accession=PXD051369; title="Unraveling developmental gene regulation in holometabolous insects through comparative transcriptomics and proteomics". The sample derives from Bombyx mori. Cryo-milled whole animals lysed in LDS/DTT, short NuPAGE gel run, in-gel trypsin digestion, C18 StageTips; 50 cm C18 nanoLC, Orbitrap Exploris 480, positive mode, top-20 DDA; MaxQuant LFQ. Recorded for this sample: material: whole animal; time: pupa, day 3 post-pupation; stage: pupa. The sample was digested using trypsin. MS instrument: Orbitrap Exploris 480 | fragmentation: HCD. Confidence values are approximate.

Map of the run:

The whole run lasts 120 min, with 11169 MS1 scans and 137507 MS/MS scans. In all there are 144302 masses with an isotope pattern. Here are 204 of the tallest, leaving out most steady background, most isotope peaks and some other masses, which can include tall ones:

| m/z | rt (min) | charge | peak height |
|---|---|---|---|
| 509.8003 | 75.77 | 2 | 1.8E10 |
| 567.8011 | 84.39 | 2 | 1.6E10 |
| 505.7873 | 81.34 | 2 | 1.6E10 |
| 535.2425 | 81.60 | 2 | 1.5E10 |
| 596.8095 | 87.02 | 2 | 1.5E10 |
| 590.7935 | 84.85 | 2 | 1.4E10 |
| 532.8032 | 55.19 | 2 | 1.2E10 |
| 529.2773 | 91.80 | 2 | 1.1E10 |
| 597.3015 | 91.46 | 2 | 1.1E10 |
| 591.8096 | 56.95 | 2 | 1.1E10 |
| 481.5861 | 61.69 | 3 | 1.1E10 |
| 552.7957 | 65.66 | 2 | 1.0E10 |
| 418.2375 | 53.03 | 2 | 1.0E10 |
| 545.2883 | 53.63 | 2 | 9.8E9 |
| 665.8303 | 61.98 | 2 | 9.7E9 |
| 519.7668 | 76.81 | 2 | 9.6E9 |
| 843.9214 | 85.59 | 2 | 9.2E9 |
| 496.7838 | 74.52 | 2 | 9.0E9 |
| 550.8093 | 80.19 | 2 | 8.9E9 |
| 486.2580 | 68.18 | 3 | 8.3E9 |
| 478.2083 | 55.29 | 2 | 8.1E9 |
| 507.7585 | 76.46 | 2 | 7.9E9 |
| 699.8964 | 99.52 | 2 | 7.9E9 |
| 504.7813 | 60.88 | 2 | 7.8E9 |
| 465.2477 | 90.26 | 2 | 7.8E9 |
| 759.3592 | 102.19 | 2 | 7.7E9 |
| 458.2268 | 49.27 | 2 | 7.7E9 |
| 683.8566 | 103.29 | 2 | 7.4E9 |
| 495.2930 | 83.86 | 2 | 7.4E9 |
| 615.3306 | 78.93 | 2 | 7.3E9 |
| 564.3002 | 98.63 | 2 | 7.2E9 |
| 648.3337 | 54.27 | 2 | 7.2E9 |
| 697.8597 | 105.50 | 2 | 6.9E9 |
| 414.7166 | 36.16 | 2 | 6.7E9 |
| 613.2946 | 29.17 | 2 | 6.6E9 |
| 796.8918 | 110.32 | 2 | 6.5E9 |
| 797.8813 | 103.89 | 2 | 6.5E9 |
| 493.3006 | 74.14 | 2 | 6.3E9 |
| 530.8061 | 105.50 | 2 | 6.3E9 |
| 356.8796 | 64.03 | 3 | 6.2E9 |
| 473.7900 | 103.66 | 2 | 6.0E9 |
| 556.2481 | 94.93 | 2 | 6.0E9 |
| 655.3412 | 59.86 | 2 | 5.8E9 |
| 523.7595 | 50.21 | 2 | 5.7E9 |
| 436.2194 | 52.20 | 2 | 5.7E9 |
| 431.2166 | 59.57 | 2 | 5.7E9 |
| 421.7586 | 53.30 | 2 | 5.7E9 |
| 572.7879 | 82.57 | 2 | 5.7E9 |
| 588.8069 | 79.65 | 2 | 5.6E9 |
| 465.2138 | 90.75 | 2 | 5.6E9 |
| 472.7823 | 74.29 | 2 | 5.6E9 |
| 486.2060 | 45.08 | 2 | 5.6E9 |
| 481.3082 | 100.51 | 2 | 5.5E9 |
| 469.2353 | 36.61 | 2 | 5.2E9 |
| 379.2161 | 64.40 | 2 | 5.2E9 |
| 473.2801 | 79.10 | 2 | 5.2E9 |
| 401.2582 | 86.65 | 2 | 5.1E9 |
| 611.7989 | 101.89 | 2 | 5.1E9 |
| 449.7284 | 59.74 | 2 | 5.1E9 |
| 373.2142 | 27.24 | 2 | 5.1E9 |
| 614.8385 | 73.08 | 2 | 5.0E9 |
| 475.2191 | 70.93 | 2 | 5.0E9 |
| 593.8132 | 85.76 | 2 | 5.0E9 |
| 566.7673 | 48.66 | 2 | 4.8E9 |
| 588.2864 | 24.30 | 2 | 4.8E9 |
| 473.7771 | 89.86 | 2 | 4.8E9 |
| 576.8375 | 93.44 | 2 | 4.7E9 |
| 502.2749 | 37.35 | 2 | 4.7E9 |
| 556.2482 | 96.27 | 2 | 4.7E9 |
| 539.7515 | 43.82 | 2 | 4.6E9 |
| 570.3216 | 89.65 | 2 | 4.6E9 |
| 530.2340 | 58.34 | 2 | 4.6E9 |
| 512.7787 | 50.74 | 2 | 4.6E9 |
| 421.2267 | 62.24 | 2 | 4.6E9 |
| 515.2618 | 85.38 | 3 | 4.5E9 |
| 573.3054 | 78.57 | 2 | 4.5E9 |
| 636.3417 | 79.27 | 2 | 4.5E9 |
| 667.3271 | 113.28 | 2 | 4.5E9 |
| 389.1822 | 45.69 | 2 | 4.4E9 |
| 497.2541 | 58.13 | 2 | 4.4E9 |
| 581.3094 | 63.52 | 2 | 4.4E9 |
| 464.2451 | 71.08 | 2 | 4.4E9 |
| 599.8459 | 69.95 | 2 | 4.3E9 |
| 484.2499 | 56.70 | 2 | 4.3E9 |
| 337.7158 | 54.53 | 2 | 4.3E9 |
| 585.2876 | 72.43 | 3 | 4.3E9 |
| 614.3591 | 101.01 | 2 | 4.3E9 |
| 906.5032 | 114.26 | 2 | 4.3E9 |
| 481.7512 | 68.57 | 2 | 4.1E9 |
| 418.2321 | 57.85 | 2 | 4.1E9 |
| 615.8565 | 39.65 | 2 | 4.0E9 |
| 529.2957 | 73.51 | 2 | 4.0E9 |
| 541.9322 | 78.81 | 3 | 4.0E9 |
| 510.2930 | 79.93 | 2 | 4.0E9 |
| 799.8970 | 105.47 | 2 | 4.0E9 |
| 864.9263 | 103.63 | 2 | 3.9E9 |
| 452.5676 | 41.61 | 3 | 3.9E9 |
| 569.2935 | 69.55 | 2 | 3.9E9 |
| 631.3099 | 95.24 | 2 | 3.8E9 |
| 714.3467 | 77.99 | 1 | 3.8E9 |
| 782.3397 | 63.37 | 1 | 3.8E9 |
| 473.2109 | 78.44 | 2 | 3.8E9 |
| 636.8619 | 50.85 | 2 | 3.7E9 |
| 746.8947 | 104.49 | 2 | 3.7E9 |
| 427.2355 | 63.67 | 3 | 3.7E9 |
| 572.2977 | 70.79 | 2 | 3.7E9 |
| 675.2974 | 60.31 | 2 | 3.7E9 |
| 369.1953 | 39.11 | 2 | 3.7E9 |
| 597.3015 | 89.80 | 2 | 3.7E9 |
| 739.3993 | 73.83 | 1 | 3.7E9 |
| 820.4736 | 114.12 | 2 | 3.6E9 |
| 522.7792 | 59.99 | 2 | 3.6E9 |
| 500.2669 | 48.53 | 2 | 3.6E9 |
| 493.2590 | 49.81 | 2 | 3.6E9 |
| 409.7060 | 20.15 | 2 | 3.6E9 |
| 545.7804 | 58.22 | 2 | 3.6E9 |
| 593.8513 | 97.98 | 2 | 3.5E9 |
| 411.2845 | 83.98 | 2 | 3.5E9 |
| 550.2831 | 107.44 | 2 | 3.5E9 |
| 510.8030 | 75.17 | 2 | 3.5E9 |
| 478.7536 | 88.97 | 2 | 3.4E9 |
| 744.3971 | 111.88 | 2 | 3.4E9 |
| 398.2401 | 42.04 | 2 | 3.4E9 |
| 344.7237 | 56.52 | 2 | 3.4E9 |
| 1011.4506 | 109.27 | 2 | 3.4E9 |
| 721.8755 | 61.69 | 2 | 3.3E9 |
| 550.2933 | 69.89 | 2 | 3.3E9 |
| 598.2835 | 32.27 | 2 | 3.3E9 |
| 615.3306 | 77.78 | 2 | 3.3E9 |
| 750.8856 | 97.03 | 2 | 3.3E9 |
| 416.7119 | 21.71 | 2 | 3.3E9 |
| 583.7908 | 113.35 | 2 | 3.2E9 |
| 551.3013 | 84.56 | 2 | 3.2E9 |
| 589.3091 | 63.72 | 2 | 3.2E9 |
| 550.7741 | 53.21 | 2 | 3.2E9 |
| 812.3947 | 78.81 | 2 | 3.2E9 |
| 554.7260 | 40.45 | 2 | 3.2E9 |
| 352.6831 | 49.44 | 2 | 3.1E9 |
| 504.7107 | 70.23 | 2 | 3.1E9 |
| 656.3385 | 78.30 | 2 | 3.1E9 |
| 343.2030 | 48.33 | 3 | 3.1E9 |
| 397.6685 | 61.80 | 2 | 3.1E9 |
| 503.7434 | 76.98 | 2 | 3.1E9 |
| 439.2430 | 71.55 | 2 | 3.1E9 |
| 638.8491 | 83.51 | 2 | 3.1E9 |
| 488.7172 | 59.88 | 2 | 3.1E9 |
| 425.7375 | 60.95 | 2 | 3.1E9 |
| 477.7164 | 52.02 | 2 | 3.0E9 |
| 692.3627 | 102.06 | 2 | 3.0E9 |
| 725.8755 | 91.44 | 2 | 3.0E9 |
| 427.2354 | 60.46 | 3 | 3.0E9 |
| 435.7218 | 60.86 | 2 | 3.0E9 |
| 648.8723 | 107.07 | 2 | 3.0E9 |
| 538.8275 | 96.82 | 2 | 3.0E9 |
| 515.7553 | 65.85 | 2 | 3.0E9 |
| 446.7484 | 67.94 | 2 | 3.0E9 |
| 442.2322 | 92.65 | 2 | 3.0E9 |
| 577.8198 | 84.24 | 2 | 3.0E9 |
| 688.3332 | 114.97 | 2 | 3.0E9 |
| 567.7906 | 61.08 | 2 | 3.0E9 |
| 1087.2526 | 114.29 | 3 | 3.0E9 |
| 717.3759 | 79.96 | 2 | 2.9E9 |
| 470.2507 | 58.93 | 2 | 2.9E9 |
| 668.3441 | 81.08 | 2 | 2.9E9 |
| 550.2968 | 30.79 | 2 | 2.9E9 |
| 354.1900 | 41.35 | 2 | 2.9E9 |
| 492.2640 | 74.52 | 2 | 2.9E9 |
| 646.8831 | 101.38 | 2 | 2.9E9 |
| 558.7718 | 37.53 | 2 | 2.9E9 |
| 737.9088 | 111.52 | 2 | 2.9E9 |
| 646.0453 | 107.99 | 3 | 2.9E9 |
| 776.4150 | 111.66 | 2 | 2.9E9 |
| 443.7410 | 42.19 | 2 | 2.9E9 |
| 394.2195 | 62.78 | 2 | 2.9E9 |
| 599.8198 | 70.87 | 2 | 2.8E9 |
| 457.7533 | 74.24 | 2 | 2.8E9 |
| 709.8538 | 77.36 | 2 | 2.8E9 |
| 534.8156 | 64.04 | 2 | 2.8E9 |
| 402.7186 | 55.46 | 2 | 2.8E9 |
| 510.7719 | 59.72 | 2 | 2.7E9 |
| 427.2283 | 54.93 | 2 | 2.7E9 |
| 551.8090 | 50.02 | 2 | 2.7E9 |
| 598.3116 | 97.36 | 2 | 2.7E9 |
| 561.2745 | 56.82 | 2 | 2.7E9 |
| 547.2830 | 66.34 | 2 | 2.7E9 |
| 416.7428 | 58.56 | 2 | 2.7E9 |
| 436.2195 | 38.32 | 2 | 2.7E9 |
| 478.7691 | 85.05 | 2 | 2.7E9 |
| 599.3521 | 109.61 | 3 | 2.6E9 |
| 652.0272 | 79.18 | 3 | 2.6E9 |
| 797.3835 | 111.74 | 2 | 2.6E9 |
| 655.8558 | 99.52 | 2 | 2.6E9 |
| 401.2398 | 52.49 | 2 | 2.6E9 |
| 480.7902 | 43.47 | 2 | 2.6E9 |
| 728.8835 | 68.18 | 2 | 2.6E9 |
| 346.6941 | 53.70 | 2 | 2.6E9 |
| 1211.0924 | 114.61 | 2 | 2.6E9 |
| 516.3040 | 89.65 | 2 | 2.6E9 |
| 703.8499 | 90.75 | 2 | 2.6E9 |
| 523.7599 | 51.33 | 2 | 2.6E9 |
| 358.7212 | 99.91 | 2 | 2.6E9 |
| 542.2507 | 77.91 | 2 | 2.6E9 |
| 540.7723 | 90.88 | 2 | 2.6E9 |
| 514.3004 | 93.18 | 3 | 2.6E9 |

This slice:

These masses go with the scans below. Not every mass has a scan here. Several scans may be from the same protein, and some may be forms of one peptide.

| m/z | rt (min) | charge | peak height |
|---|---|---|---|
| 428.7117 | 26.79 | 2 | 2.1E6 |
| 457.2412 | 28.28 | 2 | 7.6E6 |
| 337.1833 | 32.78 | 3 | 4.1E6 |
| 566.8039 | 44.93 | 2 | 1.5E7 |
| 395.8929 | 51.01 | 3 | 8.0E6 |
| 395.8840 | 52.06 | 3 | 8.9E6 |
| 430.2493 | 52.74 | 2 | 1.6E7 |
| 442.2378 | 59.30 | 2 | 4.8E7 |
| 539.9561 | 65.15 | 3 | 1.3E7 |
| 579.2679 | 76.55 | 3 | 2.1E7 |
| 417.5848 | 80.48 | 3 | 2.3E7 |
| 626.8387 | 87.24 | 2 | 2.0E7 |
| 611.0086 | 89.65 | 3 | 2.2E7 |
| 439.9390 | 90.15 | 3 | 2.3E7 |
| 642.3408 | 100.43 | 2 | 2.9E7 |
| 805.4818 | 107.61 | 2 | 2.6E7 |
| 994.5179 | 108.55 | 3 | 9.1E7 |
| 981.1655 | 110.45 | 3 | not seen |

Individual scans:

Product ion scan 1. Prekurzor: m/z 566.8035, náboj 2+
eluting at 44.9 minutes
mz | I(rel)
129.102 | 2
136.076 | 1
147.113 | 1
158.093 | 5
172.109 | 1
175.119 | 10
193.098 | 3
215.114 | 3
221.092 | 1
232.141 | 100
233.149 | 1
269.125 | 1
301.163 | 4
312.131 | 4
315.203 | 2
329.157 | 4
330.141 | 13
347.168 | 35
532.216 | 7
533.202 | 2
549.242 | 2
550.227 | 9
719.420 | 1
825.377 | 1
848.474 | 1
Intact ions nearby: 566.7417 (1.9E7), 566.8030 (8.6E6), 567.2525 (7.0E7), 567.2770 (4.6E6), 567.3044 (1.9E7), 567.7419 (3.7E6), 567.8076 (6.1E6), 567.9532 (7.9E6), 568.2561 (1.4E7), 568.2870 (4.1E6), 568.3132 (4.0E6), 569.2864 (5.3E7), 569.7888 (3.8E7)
Proposed peptide: QAAEVGYVPAK (0.30)
Protein: Protein sel-1 homolog 1 (A0A8R2R461), if the peptide is right
Peak identities:
| m/z | ion |
|---|---|
| 129.102 | y1-H2O+ |
| 136.076 | imm Y |
| 147.113 | y1+ |
| 172.109 | a2+ |
| 315.203 | y3+ |

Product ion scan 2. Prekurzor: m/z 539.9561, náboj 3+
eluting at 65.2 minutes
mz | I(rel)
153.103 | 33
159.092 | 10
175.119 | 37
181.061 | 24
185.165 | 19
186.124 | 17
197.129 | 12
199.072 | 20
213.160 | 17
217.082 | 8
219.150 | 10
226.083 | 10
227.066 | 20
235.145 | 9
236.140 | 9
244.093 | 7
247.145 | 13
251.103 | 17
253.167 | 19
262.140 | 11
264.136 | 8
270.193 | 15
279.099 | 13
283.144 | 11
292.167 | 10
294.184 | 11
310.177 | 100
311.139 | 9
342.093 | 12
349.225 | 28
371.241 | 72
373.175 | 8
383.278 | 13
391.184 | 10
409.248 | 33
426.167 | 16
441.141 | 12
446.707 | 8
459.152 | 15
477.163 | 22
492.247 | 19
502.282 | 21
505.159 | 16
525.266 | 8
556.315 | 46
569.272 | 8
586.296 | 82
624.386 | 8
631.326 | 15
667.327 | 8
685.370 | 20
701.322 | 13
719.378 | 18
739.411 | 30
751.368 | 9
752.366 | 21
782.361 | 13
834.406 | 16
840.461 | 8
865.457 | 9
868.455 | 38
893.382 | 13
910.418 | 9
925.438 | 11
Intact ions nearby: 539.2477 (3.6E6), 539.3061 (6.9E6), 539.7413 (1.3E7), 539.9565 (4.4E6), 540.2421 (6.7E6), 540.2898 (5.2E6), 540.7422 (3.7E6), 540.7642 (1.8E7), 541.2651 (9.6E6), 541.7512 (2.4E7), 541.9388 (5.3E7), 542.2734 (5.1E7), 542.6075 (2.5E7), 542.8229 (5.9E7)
Proposed peptide: unidentified

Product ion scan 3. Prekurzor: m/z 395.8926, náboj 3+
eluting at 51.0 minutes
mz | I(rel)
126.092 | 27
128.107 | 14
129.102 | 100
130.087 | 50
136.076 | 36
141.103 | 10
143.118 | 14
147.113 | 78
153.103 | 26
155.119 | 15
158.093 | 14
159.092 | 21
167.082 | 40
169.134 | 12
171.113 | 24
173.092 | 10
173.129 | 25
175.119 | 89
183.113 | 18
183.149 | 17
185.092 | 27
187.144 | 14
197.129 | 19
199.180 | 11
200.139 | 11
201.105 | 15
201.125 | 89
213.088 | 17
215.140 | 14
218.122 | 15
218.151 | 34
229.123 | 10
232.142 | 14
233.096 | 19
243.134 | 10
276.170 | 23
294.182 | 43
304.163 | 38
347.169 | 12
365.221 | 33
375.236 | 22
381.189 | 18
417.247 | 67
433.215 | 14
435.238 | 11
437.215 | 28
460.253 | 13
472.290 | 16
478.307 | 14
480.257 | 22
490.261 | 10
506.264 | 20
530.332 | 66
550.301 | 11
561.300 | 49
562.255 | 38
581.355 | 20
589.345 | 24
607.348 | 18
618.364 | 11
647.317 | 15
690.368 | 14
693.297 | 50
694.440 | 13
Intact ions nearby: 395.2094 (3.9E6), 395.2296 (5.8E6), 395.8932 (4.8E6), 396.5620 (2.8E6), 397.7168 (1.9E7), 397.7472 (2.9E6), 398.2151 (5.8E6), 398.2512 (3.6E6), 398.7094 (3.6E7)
Proposed peptide: KHDVVEIFAK (0.99)
Protein: MYND-type domain-containing protein (101744038, A0A8R1WK10)
Peak identities:
| m/z | ion |
|---|---|
| 129.102 | y1-H2O+ |
| 130.087 | y1-NH3+ |
| 147.113 | y1+ |
| 183.113 | y3++ |
| 200.139 | y2-H2O+ |
| 201.125 | y2-NH3+ |
| 218.151 | y2+ |
| 365.221 | y3+ |
| 381.189 | b3+ |
| 478.307 | y4+ |
| 480.257 | b4+ |
| 607.348 | y5+ |

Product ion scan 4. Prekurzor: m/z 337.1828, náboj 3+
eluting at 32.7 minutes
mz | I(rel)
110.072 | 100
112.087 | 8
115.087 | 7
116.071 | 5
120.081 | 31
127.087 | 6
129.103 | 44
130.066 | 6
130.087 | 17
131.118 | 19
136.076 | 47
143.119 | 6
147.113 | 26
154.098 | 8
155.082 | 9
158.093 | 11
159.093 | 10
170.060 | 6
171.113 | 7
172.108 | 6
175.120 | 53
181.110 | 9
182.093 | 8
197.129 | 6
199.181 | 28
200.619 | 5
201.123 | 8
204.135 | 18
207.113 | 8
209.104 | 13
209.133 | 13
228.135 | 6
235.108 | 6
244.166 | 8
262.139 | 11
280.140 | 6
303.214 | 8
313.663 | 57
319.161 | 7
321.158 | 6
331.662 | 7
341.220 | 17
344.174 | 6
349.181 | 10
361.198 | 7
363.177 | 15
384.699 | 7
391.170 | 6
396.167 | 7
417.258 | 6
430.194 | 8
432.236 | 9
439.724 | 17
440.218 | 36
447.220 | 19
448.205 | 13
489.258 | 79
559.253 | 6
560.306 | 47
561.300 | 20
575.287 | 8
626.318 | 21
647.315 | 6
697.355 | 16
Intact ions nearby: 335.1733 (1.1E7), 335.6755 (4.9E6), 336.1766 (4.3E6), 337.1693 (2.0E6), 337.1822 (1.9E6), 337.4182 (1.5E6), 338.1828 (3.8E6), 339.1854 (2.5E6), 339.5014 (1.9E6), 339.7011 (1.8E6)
Proposed peptide: LQAAHGAWR (0.99)
Protein: Protein sel-1 homolog 1 (A0A8R2R461)
Peak identities:
| m/z | ion |
|---|---|
| 110.072 | imm H |
| 112.087 | imm R-NH3 |
| 158.093 | y1-NH3+ |
| 159.093 | imm W |
| 175.120 | y1+ |
| 280.140 | int(AAH) |
| 313.663 | y5++ |
| 344.174 | y2-NH3+ |
| 349.181 | y6++ |
| 361.198 | y2+ |
| 384.699 | y7++ |
| 432.236 | y3+ |
| 440.218 | y8-NH3++ |
| 489.258 | y4+ |
| 626.318 | y5+ |
| 697.355 | y6+ |

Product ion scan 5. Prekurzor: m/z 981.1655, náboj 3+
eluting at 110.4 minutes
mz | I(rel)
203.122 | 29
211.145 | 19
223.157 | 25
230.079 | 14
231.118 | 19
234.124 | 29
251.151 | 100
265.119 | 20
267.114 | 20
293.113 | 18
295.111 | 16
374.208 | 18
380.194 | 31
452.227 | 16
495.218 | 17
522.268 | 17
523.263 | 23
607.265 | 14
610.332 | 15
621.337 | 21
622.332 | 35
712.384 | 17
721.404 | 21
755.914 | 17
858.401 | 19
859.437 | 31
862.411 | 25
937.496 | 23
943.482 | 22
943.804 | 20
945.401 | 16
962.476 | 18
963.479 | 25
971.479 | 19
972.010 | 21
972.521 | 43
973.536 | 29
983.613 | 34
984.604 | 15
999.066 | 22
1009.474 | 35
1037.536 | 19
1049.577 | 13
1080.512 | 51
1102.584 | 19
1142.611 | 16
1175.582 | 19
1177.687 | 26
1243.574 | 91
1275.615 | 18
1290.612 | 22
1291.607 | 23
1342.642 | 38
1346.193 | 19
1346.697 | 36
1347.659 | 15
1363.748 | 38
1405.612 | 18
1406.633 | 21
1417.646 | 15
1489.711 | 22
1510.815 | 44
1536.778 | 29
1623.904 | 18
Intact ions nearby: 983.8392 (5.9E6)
Proposed peptide: LHEDYADTPLYIFGEGHGAQIALALAR (0.90)
Protein: Serine carboxypeptidase-like 51 (A0A8R1WHH7)
Peak identities:
| m/z | ion |
|---|---|
| 223.157 | a2+ |
| 251.151 | b2+ |
| 374.208 | int(PLY) |
| 380.194 | b3+ |
| 495.218 | b4+ |
| 755.914 | y15++ |
| 943.482 | y26+++ |
| 945.401 | b8+ |
| 983.613 | y10+ |
| 999.066 | y19++ |
| 1049.577 | y20++ |
| 1142.611 | y22++ |
| 1177.687 | y12+ |
| 1346.193 | y25++ |
| 1346.697 | y25++ iso1 |
| 1363.748 | y14+ |
| 1510.815 | y15+ |
| 1623.904 | y16+ |

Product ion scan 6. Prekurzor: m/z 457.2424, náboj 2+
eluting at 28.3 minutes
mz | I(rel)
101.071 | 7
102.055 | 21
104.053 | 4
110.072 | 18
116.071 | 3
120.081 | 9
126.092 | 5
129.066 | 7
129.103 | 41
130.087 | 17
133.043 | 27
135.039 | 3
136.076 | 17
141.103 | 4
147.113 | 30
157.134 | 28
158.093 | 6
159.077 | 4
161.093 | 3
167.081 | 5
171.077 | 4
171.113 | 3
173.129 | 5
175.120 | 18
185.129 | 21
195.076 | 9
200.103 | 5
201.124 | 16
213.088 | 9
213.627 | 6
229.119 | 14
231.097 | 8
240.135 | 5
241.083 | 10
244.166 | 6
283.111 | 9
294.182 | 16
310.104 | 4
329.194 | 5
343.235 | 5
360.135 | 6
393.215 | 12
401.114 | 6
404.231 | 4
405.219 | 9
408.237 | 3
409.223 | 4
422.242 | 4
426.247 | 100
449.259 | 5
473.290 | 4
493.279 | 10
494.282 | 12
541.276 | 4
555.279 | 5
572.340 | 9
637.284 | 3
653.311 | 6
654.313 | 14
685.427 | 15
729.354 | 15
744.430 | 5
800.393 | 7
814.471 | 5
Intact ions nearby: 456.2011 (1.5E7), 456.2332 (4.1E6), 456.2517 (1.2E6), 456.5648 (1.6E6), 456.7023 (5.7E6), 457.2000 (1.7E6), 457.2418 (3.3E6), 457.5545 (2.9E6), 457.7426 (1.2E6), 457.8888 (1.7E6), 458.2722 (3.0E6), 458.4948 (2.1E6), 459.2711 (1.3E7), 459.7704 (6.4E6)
Proposed peptide: LASTDPPGR (0.95)
Protein: Serine carboxypeptidase-like 51 (A0A8R1WHH7)
Peak identities:
| m/z | ion |
|---|---|
| 157.134 | a2+ |
| 158.093 | y1-NH3+ |
| 175.120 | y1+ |
| 185.129 | b2+ |
| 213.627 | y4++ |
| 244.166 | a3+ |
| 329.194 | y3+ |
| 408.237 | y4-H2O+ |
| 409.223 | y4-NH3+ |
| 426.247 | y4+ |
| 541.276 | y5+ |
| 729.354 | y7+ |
| 800.393 | y8+ |

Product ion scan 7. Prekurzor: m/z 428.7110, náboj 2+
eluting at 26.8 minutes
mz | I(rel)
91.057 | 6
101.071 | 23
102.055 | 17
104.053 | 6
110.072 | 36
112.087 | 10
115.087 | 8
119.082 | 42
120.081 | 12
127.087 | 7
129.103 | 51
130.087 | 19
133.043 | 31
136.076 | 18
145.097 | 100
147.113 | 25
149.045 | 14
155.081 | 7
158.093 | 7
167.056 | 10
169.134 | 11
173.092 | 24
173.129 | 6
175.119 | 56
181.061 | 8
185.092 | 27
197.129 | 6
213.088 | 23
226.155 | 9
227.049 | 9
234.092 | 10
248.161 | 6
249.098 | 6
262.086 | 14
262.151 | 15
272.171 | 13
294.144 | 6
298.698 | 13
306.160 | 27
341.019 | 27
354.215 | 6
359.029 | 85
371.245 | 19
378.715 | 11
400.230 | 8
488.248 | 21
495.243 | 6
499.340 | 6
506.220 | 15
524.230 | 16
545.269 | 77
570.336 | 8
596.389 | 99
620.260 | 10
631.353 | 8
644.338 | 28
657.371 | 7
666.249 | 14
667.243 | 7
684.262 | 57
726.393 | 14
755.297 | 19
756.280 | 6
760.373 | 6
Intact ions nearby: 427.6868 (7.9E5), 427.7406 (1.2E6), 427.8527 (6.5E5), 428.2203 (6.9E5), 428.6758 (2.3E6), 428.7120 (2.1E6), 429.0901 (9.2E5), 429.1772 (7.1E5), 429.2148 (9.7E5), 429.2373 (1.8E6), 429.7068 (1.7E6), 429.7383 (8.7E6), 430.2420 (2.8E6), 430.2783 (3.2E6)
Proposed peptide: DPVGPESR (0.99)
Protein: Protein sel-1 homolog 1 (A0A8R2R461)
Peak identities:
| m/z | ion |
|---|---|
| 102.055 | imm E |
| 112.087 | imm R-NH3 |
| 158.093 | y1-NH3+ |
| 175.119 | y1+ |
| 185.092 | a2+ |
| 213.088 | b2+ |
| 262.151 | y2+ |
| 294.144 | b3-H2O+ |
| 488.248 | y4+ |
| 545.269 | y5+ |
| 644.338 | y6+ |

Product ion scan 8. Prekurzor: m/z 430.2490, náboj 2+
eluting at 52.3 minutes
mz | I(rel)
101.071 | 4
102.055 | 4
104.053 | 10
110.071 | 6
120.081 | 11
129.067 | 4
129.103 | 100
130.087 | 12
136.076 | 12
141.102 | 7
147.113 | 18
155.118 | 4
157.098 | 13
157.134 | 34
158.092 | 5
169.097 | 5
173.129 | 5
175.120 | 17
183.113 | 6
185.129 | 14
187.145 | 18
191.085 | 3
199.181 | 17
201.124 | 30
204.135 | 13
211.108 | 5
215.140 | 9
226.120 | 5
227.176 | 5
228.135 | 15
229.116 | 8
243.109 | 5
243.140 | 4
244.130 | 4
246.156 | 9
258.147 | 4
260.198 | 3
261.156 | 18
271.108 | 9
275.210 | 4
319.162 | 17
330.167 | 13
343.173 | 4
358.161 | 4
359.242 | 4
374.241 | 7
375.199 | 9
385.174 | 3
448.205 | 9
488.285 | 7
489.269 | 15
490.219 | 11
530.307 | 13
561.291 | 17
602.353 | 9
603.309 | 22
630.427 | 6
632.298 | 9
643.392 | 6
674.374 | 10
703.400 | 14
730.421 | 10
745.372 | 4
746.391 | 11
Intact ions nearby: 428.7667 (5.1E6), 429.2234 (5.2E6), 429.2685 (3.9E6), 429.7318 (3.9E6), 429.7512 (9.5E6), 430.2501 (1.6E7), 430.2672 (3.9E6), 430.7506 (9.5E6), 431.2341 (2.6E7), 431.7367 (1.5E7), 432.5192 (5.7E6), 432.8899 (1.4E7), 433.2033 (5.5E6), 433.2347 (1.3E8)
Proposed peptide: GVTLDINK (0.95)
Protein: Protein sel-1 homolog 1 (A0A8R2R461)
Peak identities:
| m/z | ion |
|---|---|
| 129.103 | a2+ |
| 130.087 | y1-NH3+ |
| 147.113 | y1+ |
| 157.098 | b2+ |
| 244.130 | y2-NH3+ |
| 258.147 | b3+ |
| 261.156 | y2+ |
| 330.167 | int(TLD) |
| 374.241 | y3+ |
| 489.269 | y4+ |
| 602.353 | y5+ |
| 703.400 | y6+ |

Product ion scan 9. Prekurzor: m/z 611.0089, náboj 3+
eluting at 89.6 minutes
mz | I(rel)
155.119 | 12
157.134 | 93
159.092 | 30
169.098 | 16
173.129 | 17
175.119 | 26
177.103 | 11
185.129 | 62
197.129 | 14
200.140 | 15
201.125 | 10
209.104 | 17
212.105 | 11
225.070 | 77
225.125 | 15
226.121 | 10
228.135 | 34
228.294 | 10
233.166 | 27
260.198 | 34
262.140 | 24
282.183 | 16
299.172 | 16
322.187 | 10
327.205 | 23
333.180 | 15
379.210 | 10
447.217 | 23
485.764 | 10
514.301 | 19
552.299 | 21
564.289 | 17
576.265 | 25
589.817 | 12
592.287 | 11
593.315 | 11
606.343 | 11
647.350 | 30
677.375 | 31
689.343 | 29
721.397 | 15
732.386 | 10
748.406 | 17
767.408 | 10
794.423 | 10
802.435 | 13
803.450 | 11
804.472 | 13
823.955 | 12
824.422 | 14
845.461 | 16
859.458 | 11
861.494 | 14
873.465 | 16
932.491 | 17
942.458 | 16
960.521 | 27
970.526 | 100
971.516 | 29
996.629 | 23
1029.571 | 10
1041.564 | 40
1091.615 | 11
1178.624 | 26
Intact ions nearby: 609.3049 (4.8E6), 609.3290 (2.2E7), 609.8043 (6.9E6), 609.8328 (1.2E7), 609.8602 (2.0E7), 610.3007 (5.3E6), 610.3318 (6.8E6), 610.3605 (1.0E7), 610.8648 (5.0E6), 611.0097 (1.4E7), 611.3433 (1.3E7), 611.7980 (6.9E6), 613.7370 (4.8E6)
Proposed peptide: LALNLQHAPALLENADK (0.99)
Protein: MYND-type domain-containing protein (101744038, A0A8R1WK10)
Peak identities:
| m/z | ion |
|---|---|
| 157.134 | a2+ |
| 185.129 | b2+ |
| 262.140 | y2+ |
| 282.183 | int(PAL) |
| 299.172 | int(ALN) |
| 333.180 | y3+ |
| 379.210 | int(LQH) |
| 447.217 | y4+ |
| 485.764 | y9++ |
| 576.265 | y5+ |
| 589.817 | y11++ |
| 689.343 | y6+ |
| 767.408 | y14++ |
| 802.435 | y7+ |
| 823.955 | y15++ |
| 859.458 | y16++ |
| 861.494 | b8+ |
| 873.465 | y8+ |
| 970.526 | y9+ |
| 1029.571 | b10+ |
| 1041.564 | y10+ |
| 1178.624 | y11+ |

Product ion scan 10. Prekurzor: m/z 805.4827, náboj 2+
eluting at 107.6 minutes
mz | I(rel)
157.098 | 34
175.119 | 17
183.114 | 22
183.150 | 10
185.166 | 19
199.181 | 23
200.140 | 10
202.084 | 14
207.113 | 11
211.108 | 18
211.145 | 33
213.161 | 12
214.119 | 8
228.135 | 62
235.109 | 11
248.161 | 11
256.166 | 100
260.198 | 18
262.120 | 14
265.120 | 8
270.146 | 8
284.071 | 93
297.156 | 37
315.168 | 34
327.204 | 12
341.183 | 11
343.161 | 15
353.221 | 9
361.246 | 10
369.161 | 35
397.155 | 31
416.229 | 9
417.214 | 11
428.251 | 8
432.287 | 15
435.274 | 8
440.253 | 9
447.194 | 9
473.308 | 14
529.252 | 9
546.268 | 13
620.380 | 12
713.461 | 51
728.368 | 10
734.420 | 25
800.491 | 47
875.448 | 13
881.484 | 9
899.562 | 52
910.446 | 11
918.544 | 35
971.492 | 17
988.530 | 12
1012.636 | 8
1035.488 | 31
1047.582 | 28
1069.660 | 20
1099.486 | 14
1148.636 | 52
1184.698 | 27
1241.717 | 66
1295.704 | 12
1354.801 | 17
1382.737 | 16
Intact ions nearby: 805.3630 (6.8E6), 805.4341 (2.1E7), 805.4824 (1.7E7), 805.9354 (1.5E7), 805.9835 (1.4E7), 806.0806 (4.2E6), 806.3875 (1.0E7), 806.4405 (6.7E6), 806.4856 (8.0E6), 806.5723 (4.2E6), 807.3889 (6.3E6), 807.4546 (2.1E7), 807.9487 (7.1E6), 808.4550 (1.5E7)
Proposed peptide: GVVLGN[Deamidated]GIVSPALALTK (0.99)
Protein: Serine carboxypeptidase-like 51 (A0A8R1WHH7)
Peak identities:
| m/z | ion |
|---|---|
| 157.098 | b2+ |
| 248.161 | y2+ |
| 256.166 | b3+ |
| 343.161 | int(LGN[Deamidated]G) |
| 353.221 | int(PALA) |
| 361.246 | y3+ |
| 432.287 | y4+ |
| 713.461 | y7+ |
| 800.491 | y8+ |
| 899.562 | y9+ |
| 1012.636 | y10+ |
| 1047.582 | b12-H2O+ |
| 1069.660 | y11+ |
| 1184.698 | y12+ |
| 1241.717 | y13+ |
| 1354.801 | y14+ |

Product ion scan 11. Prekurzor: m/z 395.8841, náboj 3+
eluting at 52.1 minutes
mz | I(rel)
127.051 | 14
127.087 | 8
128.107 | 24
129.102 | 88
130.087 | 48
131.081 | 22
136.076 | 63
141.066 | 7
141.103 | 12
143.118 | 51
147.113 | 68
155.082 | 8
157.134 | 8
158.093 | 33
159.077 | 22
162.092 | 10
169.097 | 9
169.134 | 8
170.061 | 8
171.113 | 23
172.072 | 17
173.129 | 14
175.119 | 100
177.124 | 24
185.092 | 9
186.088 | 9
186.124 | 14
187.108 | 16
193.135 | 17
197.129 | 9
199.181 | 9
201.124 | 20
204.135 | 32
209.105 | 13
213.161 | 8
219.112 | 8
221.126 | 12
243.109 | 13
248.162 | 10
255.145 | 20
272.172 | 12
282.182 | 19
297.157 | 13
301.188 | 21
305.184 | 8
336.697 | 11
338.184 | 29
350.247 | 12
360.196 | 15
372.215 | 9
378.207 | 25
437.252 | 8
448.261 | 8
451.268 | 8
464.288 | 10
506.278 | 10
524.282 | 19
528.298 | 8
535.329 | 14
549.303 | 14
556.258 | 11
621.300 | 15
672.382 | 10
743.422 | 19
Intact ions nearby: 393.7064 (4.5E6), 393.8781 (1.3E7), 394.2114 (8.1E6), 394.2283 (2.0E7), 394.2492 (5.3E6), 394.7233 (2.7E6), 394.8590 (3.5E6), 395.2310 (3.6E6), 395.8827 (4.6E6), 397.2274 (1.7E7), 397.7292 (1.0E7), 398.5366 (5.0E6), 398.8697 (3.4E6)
Proposed peptide: TGNAVAHAFLGK (0.99)
Protein: Protein sel-1 homolog 1 (A0A8R2R461)
Peak identities:
| m/z | ion |
|---|---|
| 129.102 | y1-H2O+ |
| 130.087 | y1-NH3+ |
| 131.081 | a2+ |
| 141.066 | b2-H2O+ |
| 147.113 | y1+ |
| 159.077 | b2+ |
| 186.124 | y2-H2O+ |
| 187.108 | y2-NH3+ |
| 204.135 | y2+ |
| 243.109 | int(GNA) |
| 336.697 | y6++ |
| 372.215 | y7++ |
| 464.288 | y4+ |
| 535.329 | y5+ |
| 672.382 | y6+ |
| 743.422 | y7+ |

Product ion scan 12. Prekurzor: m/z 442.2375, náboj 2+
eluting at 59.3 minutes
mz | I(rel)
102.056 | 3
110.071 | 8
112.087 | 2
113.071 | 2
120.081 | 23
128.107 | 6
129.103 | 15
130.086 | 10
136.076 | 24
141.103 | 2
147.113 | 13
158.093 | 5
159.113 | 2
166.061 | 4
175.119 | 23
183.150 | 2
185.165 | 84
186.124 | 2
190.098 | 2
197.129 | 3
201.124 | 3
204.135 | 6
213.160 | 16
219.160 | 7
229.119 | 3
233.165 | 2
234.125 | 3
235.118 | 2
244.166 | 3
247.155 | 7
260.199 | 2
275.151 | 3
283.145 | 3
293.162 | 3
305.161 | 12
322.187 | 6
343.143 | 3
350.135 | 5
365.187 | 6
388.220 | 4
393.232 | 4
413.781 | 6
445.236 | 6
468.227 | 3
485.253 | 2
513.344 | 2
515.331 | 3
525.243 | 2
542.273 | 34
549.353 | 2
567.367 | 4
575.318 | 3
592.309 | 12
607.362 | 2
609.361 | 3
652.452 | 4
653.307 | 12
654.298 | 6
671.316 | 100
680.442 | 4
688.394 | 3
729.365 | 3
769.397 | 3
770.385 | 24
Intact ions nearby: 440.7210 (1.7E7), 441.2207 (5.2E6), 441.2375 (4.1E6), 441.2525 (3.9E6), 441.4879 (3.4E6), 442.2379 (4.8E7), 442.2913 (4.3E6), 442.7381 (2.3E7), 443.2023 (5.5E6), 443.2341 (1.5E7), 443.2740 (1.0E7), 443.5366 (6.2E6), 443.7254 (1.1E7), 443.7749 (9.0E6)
Proposed peptide: LVEGYFR (0.99)
Protein: Serine carboxypeptidase-like 51 (A0A8R1WHH7)
Peak identities:
| m/z | ion |
|---|---|
| 102.056 | imm E |
| 112.087 | imm R-NH3 |
| 120.081 | imm F |
| 136.076 | imm Y |
| 158.093 | y1-NH3+ |
| 175.119 | y1+ |
| 185.165 | a2+ |
| 201.124 | int(VE-CO) |
| 213.160 | b2+ |
| 229.119 | int(VE) |
| 305.161 | y2-NH3+ |
| 322.187 | y2+ |
| 350.135 | int(EGY) |
| 468.227 | y3-NH3+ |
| 485.253 | y3+ |
| 525.243 | y4-NH3+ |
| 542.273 | y4+ |
| 653.307 | y5-H2O+ |
| 671.316 | y5+ |
| 770.385 | y6+ |

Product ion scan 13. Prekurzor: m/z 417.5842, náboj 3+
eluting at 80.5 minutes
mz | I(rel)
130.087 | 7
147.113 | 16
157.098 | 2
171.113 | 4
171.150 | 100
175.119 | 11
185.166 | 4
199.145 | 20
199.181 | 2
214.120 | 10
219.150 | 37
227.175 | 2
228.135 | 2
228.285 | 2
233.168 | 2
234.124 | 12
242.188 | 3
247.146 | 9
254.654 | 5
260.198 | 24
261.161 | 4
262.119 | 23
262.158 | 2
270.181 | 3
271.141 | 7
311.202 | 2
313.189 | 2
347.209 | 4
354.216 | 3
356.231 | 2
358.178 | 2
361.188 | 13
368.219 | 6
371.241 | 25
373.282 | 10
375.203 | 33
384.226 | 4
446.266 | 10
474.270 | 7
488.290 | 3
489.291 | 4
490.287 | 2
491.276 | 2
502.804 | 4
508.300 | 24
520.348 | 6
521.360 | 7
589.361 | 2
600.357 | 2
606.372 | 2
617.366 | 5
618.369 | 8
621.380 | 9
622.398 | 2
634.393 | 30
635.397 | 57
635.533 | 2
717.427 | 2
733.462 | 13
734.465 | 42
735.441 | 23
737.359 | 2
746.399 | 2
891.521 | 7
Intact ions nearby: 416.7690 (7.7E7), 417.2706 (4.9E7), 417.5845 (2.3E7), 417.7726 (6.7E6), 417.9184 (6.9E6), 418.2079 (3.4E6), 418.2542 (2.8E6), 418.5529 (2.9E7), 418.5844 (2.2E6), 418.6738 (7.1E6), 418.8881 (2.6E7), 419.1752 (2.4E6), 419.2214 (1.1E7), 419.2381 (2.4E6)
Proposed peptide: FVLGVNIHPVR (0.99)
Protein: MYND-type domain-containing protein (101744038, A0A8R1WK10)
Peak identities:
| m/z | ion |
|---|---|
| 175.119 | y1+ |
| 219.150 | a2+ |
| 247.146 | b2+ |
| 254.654 | y4++ |
| 270.181 | int(VLG) |
| 271.141 | int(GVN) |
| 354.216 | y3-NH3+ |
| 368.219 | y6++ |
| 371.241 | y3+ |
| 384.226 | int(LGVN) |
| 446.266 | y8++ |
| 489.291 | b9++ |
| 491.276 | y4-NH3+ |
| 502.804 | y9++ |
| 508.300 | y4+ |
| 621.380 | y5+ |
| 735.441 | y6+ |
| 891.521 | y8+ |

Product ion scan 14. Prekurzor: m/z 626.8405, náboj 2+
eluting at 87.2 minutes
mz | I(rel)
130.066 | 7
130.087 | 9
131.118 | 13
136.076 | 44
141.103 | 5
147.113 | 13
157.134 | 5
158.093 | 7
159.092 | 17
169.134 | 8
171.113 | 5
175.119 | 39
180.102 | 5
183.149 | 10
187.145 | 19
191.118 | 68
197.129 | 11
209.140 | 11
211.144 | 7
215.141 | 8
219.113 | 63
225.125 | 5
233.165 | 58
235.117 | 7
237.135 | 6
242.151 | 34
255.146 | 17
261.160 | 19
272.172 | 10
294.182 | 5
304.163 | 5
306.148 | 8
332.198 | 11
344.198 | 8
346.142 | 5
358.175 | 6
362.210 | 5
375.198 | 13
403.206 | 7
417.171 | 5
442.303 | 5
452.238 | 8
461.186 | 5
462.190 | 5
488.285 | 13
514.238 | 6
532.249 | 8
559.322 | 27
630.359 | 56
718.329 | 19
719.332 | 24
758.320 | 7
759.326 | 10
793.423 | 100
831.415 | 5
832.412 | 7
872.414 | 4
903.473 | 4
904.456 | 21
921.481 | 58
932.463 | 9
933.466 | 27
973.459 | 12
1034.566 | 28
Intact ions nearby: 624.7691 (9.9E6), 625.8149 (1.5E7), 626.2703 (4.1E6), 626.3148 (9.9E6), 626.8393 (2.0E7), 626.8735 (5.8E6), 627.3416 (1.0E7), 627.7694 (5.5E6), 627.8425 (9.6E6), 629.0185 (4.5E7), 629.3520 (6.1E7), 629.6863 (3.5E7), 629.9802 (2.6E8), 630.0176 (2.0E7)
Proposed peptide: AFLQYAALAER (0.99)
Protein: Protein sel-1 homolog 1 (A0A8R2R461)
Peak identities:
| m/z | ion |
|---|---|
| 136.076 | imm Y |
| 158.093 | y1-NH3+ |
| 175.119 | y1+ |
| 191.118 | a2+ |
| 219.113 | b2+ |
| 233.165 | int(FL-CO) |
| 242.151 | int(LQ) |
| 261.160 | int(FL) |
| 304.163 | y2+ |
| 306.148 | int(YAA) |
| 332.198 | b3+ |
| 358.175 | y3-NH3+ |
| 375.198 | y3+ |
| 452.238 | y8-H2O++ |
| 488.285 | y4+ |
| 559.322 | y5+ |
| 630.359 | y6+ |
| 793.423 | y7+ |
| 903.473 | y8-H2O+ |
| 904.456 | y8-NH3+ |
| 921.481 | y8+ |
| 1034.566 | y9+ |

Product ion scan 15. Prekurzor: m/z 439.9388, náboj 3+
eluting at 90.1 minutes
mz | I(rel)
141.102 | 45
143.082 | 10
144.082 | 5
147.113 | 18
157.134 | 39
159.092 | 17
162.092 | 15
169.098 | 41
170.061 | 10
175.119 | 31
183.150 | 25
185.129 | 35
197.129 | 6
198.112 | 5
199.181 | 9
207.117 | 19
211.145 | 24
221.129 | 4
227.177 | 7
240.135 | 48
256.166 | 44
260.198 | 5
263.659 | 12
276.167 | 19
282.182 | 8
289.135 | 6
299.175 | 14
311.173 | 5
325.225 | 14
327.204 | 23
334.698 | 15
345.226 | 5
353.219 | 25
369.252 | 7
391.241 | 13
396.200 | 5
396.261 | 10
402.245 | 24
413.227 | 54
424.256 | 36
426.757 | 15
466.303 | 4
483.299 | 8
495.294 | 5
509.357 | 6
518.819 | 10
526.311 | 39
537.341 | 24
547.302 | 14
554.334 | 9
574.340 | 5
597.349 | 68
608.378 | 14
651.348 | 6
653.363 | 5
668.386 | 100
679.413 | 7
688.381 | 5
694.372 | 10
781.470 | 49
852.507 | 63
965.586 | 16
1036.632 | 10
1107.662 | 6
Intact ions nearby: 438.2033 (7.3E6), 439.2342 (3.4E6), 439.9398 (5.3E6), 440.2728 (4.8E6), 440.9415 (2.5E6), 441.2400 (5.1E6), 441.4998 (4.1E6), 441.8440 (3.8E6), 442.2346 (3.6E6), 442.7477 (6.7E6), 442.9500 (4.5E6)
Proposed peptide: LPAALALAALHTR (0.99)
Protein: Protein sel-1 homolog 1 (A0A8R2R461)
Peak identities:
| m/z | ion |
|---|---|
| 141.102 | int(PA-CO) |
| 143.082 | int(AA) |
| 157.134 | int(AL-CO) |
| 169.098 | int(PA) |
| 175.119 | y1+ |
| 183.150 | a2+ |
| 185.129 | int(AL) |
| 198.112 | y3-H2O++ |
| 207.117 | y3++ |
| 211.145 | b2+ |
| 240.135 | int(PAA) |
| 256.166 | int(AAL) |
| 263.659 | y4++ |
| 276.167 | y2+ |
| 282.182 | b3+ |
| 299.175 | y5++ |
| 325.225 | a4+ |
| 327.204 | int(AALA) |
| 334.698 | y6++ |
| 353.219 | b4+ |
| 369.252 | int(ALAL) |
| 391.241 | y7++ |
| 396.200 | y3-NH3+ |
| 402.245 | y12+++ |
| 413.227 | y3+ |
| 424.256 | int(PAALA) |
| 426.757 | y8++ |
| 466.303 | b5+ |
| 483.299 | y9++ |
| 518.819 | y10++ |
| 526.311 | y4+ |
| 537.341 | b6+ |
| 554.334 | y11++ |
| 597.349 | y5+ |
| 668.386 | y6+ |
| 781.470 | y7+ |
| 852.507 | y8+ |
| 965.586 | y9+ |
| 1036.632 | y10+ |
| 1107.662 | y11+ |

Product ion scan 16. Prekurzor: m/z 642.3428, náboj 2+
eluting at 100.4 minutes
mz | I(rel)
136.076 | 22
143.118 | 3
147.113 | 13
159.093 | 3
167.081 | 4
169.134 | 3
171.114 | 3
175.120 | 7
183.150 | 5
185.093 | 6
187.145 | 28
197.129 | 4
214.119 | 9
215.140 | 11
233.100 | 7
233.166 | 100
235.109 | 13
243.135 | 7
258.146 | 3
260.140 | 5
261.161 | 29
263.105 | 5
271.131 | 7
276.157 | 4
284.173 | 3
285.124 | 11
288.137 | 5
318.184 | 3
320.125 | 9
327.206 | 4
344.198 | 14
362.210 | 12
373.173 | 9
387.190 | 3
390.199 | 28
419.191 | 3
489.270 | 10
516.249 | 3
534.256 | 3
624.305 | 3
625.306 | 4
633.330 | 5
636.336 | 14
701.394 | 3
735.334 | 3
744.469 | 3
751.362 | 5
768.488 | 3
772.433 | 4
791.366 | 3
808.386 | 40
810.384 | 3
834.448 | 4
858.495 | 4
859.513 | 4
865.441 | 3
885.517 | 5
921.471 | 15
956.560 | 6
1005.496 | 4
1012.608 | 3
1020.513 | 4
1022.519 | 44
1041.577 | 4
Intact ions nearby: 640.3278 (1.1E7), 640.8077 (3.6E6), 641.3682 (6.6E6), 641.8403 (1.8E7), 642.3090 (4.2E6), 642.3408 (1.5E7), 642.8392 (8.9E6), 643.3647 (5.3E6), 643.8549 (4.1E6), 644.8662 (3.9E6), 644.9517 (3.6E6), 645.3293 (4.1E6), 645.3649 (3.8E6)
Proposed peptide: FITLGDFVNEK as its M+1 isotope (0.99)
Protein: Serine carboxypeptidase-like 51 (A0A8R1WHH7)
Peak identities:
| m/z | ion |
|---|---|
| 143.118 | int(LG-CO) |
| 147.113 | y1+ |
| 171.114 | int(LG) |
| 187.145 | int(IT-CO) |
| 197.129 | int(IT-H2O) |
| 214.119 | int(VN) |
| 215.140 | int(IT) |
| 233.166 | a2+ |
| 235.109 | int(DF-CO) |
| 258.146 | y2-H2O+ |
| 261.161 | b2+ |
| 263.105 | int(DF) |
| 276.157 | y2+ |
| 320.125 | int(GDF) |
| 344.198 | b3-H2O+ |
| 362.210 | b3+ |
| 373.173 | y3-NH3+ |
| 387.190 | int(TLGD) |
| 390.199 | y3+ |
| 419.191 | int(GDFV) |
| 489.270 | y4+ |
| 633.330 | parent-NH3++ |
| 636.336 | y5+ |
| 751.362 | y6+ |
| 791.366 | y7-NH3+ |
| 808.386 | y7+ |
| 921.471 | y8+ |
| 1005.496 | y9-NH3+ |
| 1022.519 | y9+ |

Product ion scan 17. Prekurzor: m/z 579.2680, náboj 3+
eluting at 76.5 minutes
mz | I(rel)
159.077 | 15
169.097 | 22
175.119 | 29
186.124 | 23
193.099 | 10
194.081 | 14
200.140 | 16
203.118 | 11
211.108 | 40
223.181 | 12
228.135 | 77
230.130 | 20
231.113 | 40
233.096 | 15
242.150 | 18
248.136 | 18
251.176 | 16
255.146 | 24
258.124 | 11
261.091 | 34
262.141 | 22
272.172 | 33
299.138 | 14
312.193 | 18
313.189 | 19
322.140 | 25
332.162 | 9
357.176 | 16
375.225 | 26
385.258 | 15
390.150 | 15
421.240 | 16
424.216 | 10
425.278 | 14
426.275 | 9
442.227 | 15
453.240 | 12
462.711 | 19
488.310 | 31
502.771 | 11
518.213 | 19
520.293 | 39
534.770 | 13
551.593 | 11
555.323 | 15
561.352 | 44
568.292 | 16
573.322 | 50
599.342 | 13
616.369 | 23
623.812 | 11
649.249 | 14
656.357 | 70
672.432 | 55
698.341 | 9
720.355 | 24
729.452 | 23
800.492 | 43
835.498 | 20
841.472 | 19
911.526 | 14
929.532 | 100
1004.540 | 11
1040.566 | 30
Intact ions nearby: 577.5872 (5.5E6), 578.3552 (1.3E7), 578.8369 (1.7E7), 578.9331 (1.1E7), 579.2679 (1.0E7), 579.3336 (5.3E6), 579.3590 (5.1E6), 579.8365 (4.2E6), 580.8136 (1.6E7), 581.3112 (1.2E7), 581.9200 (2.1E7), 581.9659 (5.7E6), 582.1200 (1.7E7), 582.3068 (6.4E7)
Proposed peptide: no peptide assigned
Several fragments fit a peptide of similar m/z: VQEALQLLDK, 2+, precursor 578.83. Ions: b2+ 228.135, y2+ 262.141, b3+ 357.176, y3+ 375.225, y4+ 488.310, y5+ 616.369, y6+ 729.452, y7+ 800.492, y8+ 929.532

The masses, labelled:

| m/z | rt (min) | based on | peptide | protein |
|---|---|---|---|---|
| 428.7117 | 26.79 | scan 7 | DPVGPESR | Protein sel-1 homolog 1 (A0A8R2R461) |
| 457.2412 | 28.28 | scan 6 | LASTDPPGR | Serine carboxypeptidase-like 51 (A0A8R1WHH7) |
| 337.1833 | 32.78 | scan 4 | LQAAHGAWR | Protein sel-1 homolog 1 (A0A8R2R461) |
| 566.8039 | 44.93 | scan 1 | QAAEVGYVPAK (only a guess) | Protein sel-1 homolog 1 (A0A8R2R461), if the peptide is right |
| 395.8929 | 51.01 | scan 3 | KHDVVEIFAK | MYND-type domain-containing protein (A0A8R1WK10) |
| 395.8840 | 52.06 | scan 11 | TGNAVAHAFLGK | Protein sel-1 homolog 1 (A0A8R2R461) |
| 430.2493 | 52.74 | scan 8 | GVTLDINK | Protein sel-1 homolog 1 (A0A8R2R461) |
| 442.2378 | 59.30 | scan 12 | LVEGYFR | Serine carboxypeptidase-like 51 (A0A8R1WHH7) |
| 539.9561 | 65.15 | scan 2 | unknown | - |
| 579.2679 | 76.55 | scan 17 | unknown | - |
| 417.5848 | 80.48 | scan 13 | FVLGVNIHPVR | MYND-type domain-containing protein (A0A8R1WK10) |
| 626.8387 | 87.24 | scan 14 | AFLQYAALAER | Protein sel-1 homolog 1 (A0A8R2R461) |
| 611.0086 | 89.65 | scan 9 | LALNLQHAPALLENADK | MYND-type domain-containing protein (A0A8R1WK10) |
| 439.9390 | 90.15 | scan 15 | LPAALALAALHTR | Protein sel-1 homolog 1 (A0A8R2R461) |
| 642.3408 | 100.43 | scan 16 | FITLGDFVNEK as its M+1 isotope | Serine carboxypeptidase-like 51 (A0A8R1WHH7) |
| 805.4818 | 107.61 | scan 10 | GVVLGN[Deamidated]GIVSPALALTK | Serine carboxypeptidase-like 51 (A0A8R1WHH7) |
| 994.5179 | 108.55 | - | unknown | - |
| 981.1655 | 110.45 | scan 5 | LHEDYADTPLYIFGEGHGAQIALALAR | Serine carboxypeptidase-like 51 (A0A8R1WHH7) |

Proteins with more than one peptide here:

- Scans 3, 9 and 13: 3 peptides of MYND-type domain-containing protein (101744038, A0A8R1WK10). These scans cover residues 166-193 and 246-255 of its 394 residues.
- Scans 4, 7, 8, 11, 14 and 15: 6 peptides of Protein sel-1 homolog 1 (A0A8R2R461). These scans cover residues 19-26, 356-363, 374-385, 526-534, 541-551 and 670-682 of its 1060 residues. Scan 1 may belong here too.
- Scans 5, 6, 10, 12 and 16: 5 peptides of Serine carboxypeptidase-like 51 (A0A8R1WHH7). These scans cover residues 163-189, 191-199, 206-222, 264-274 and 410-416 of its 452 residues.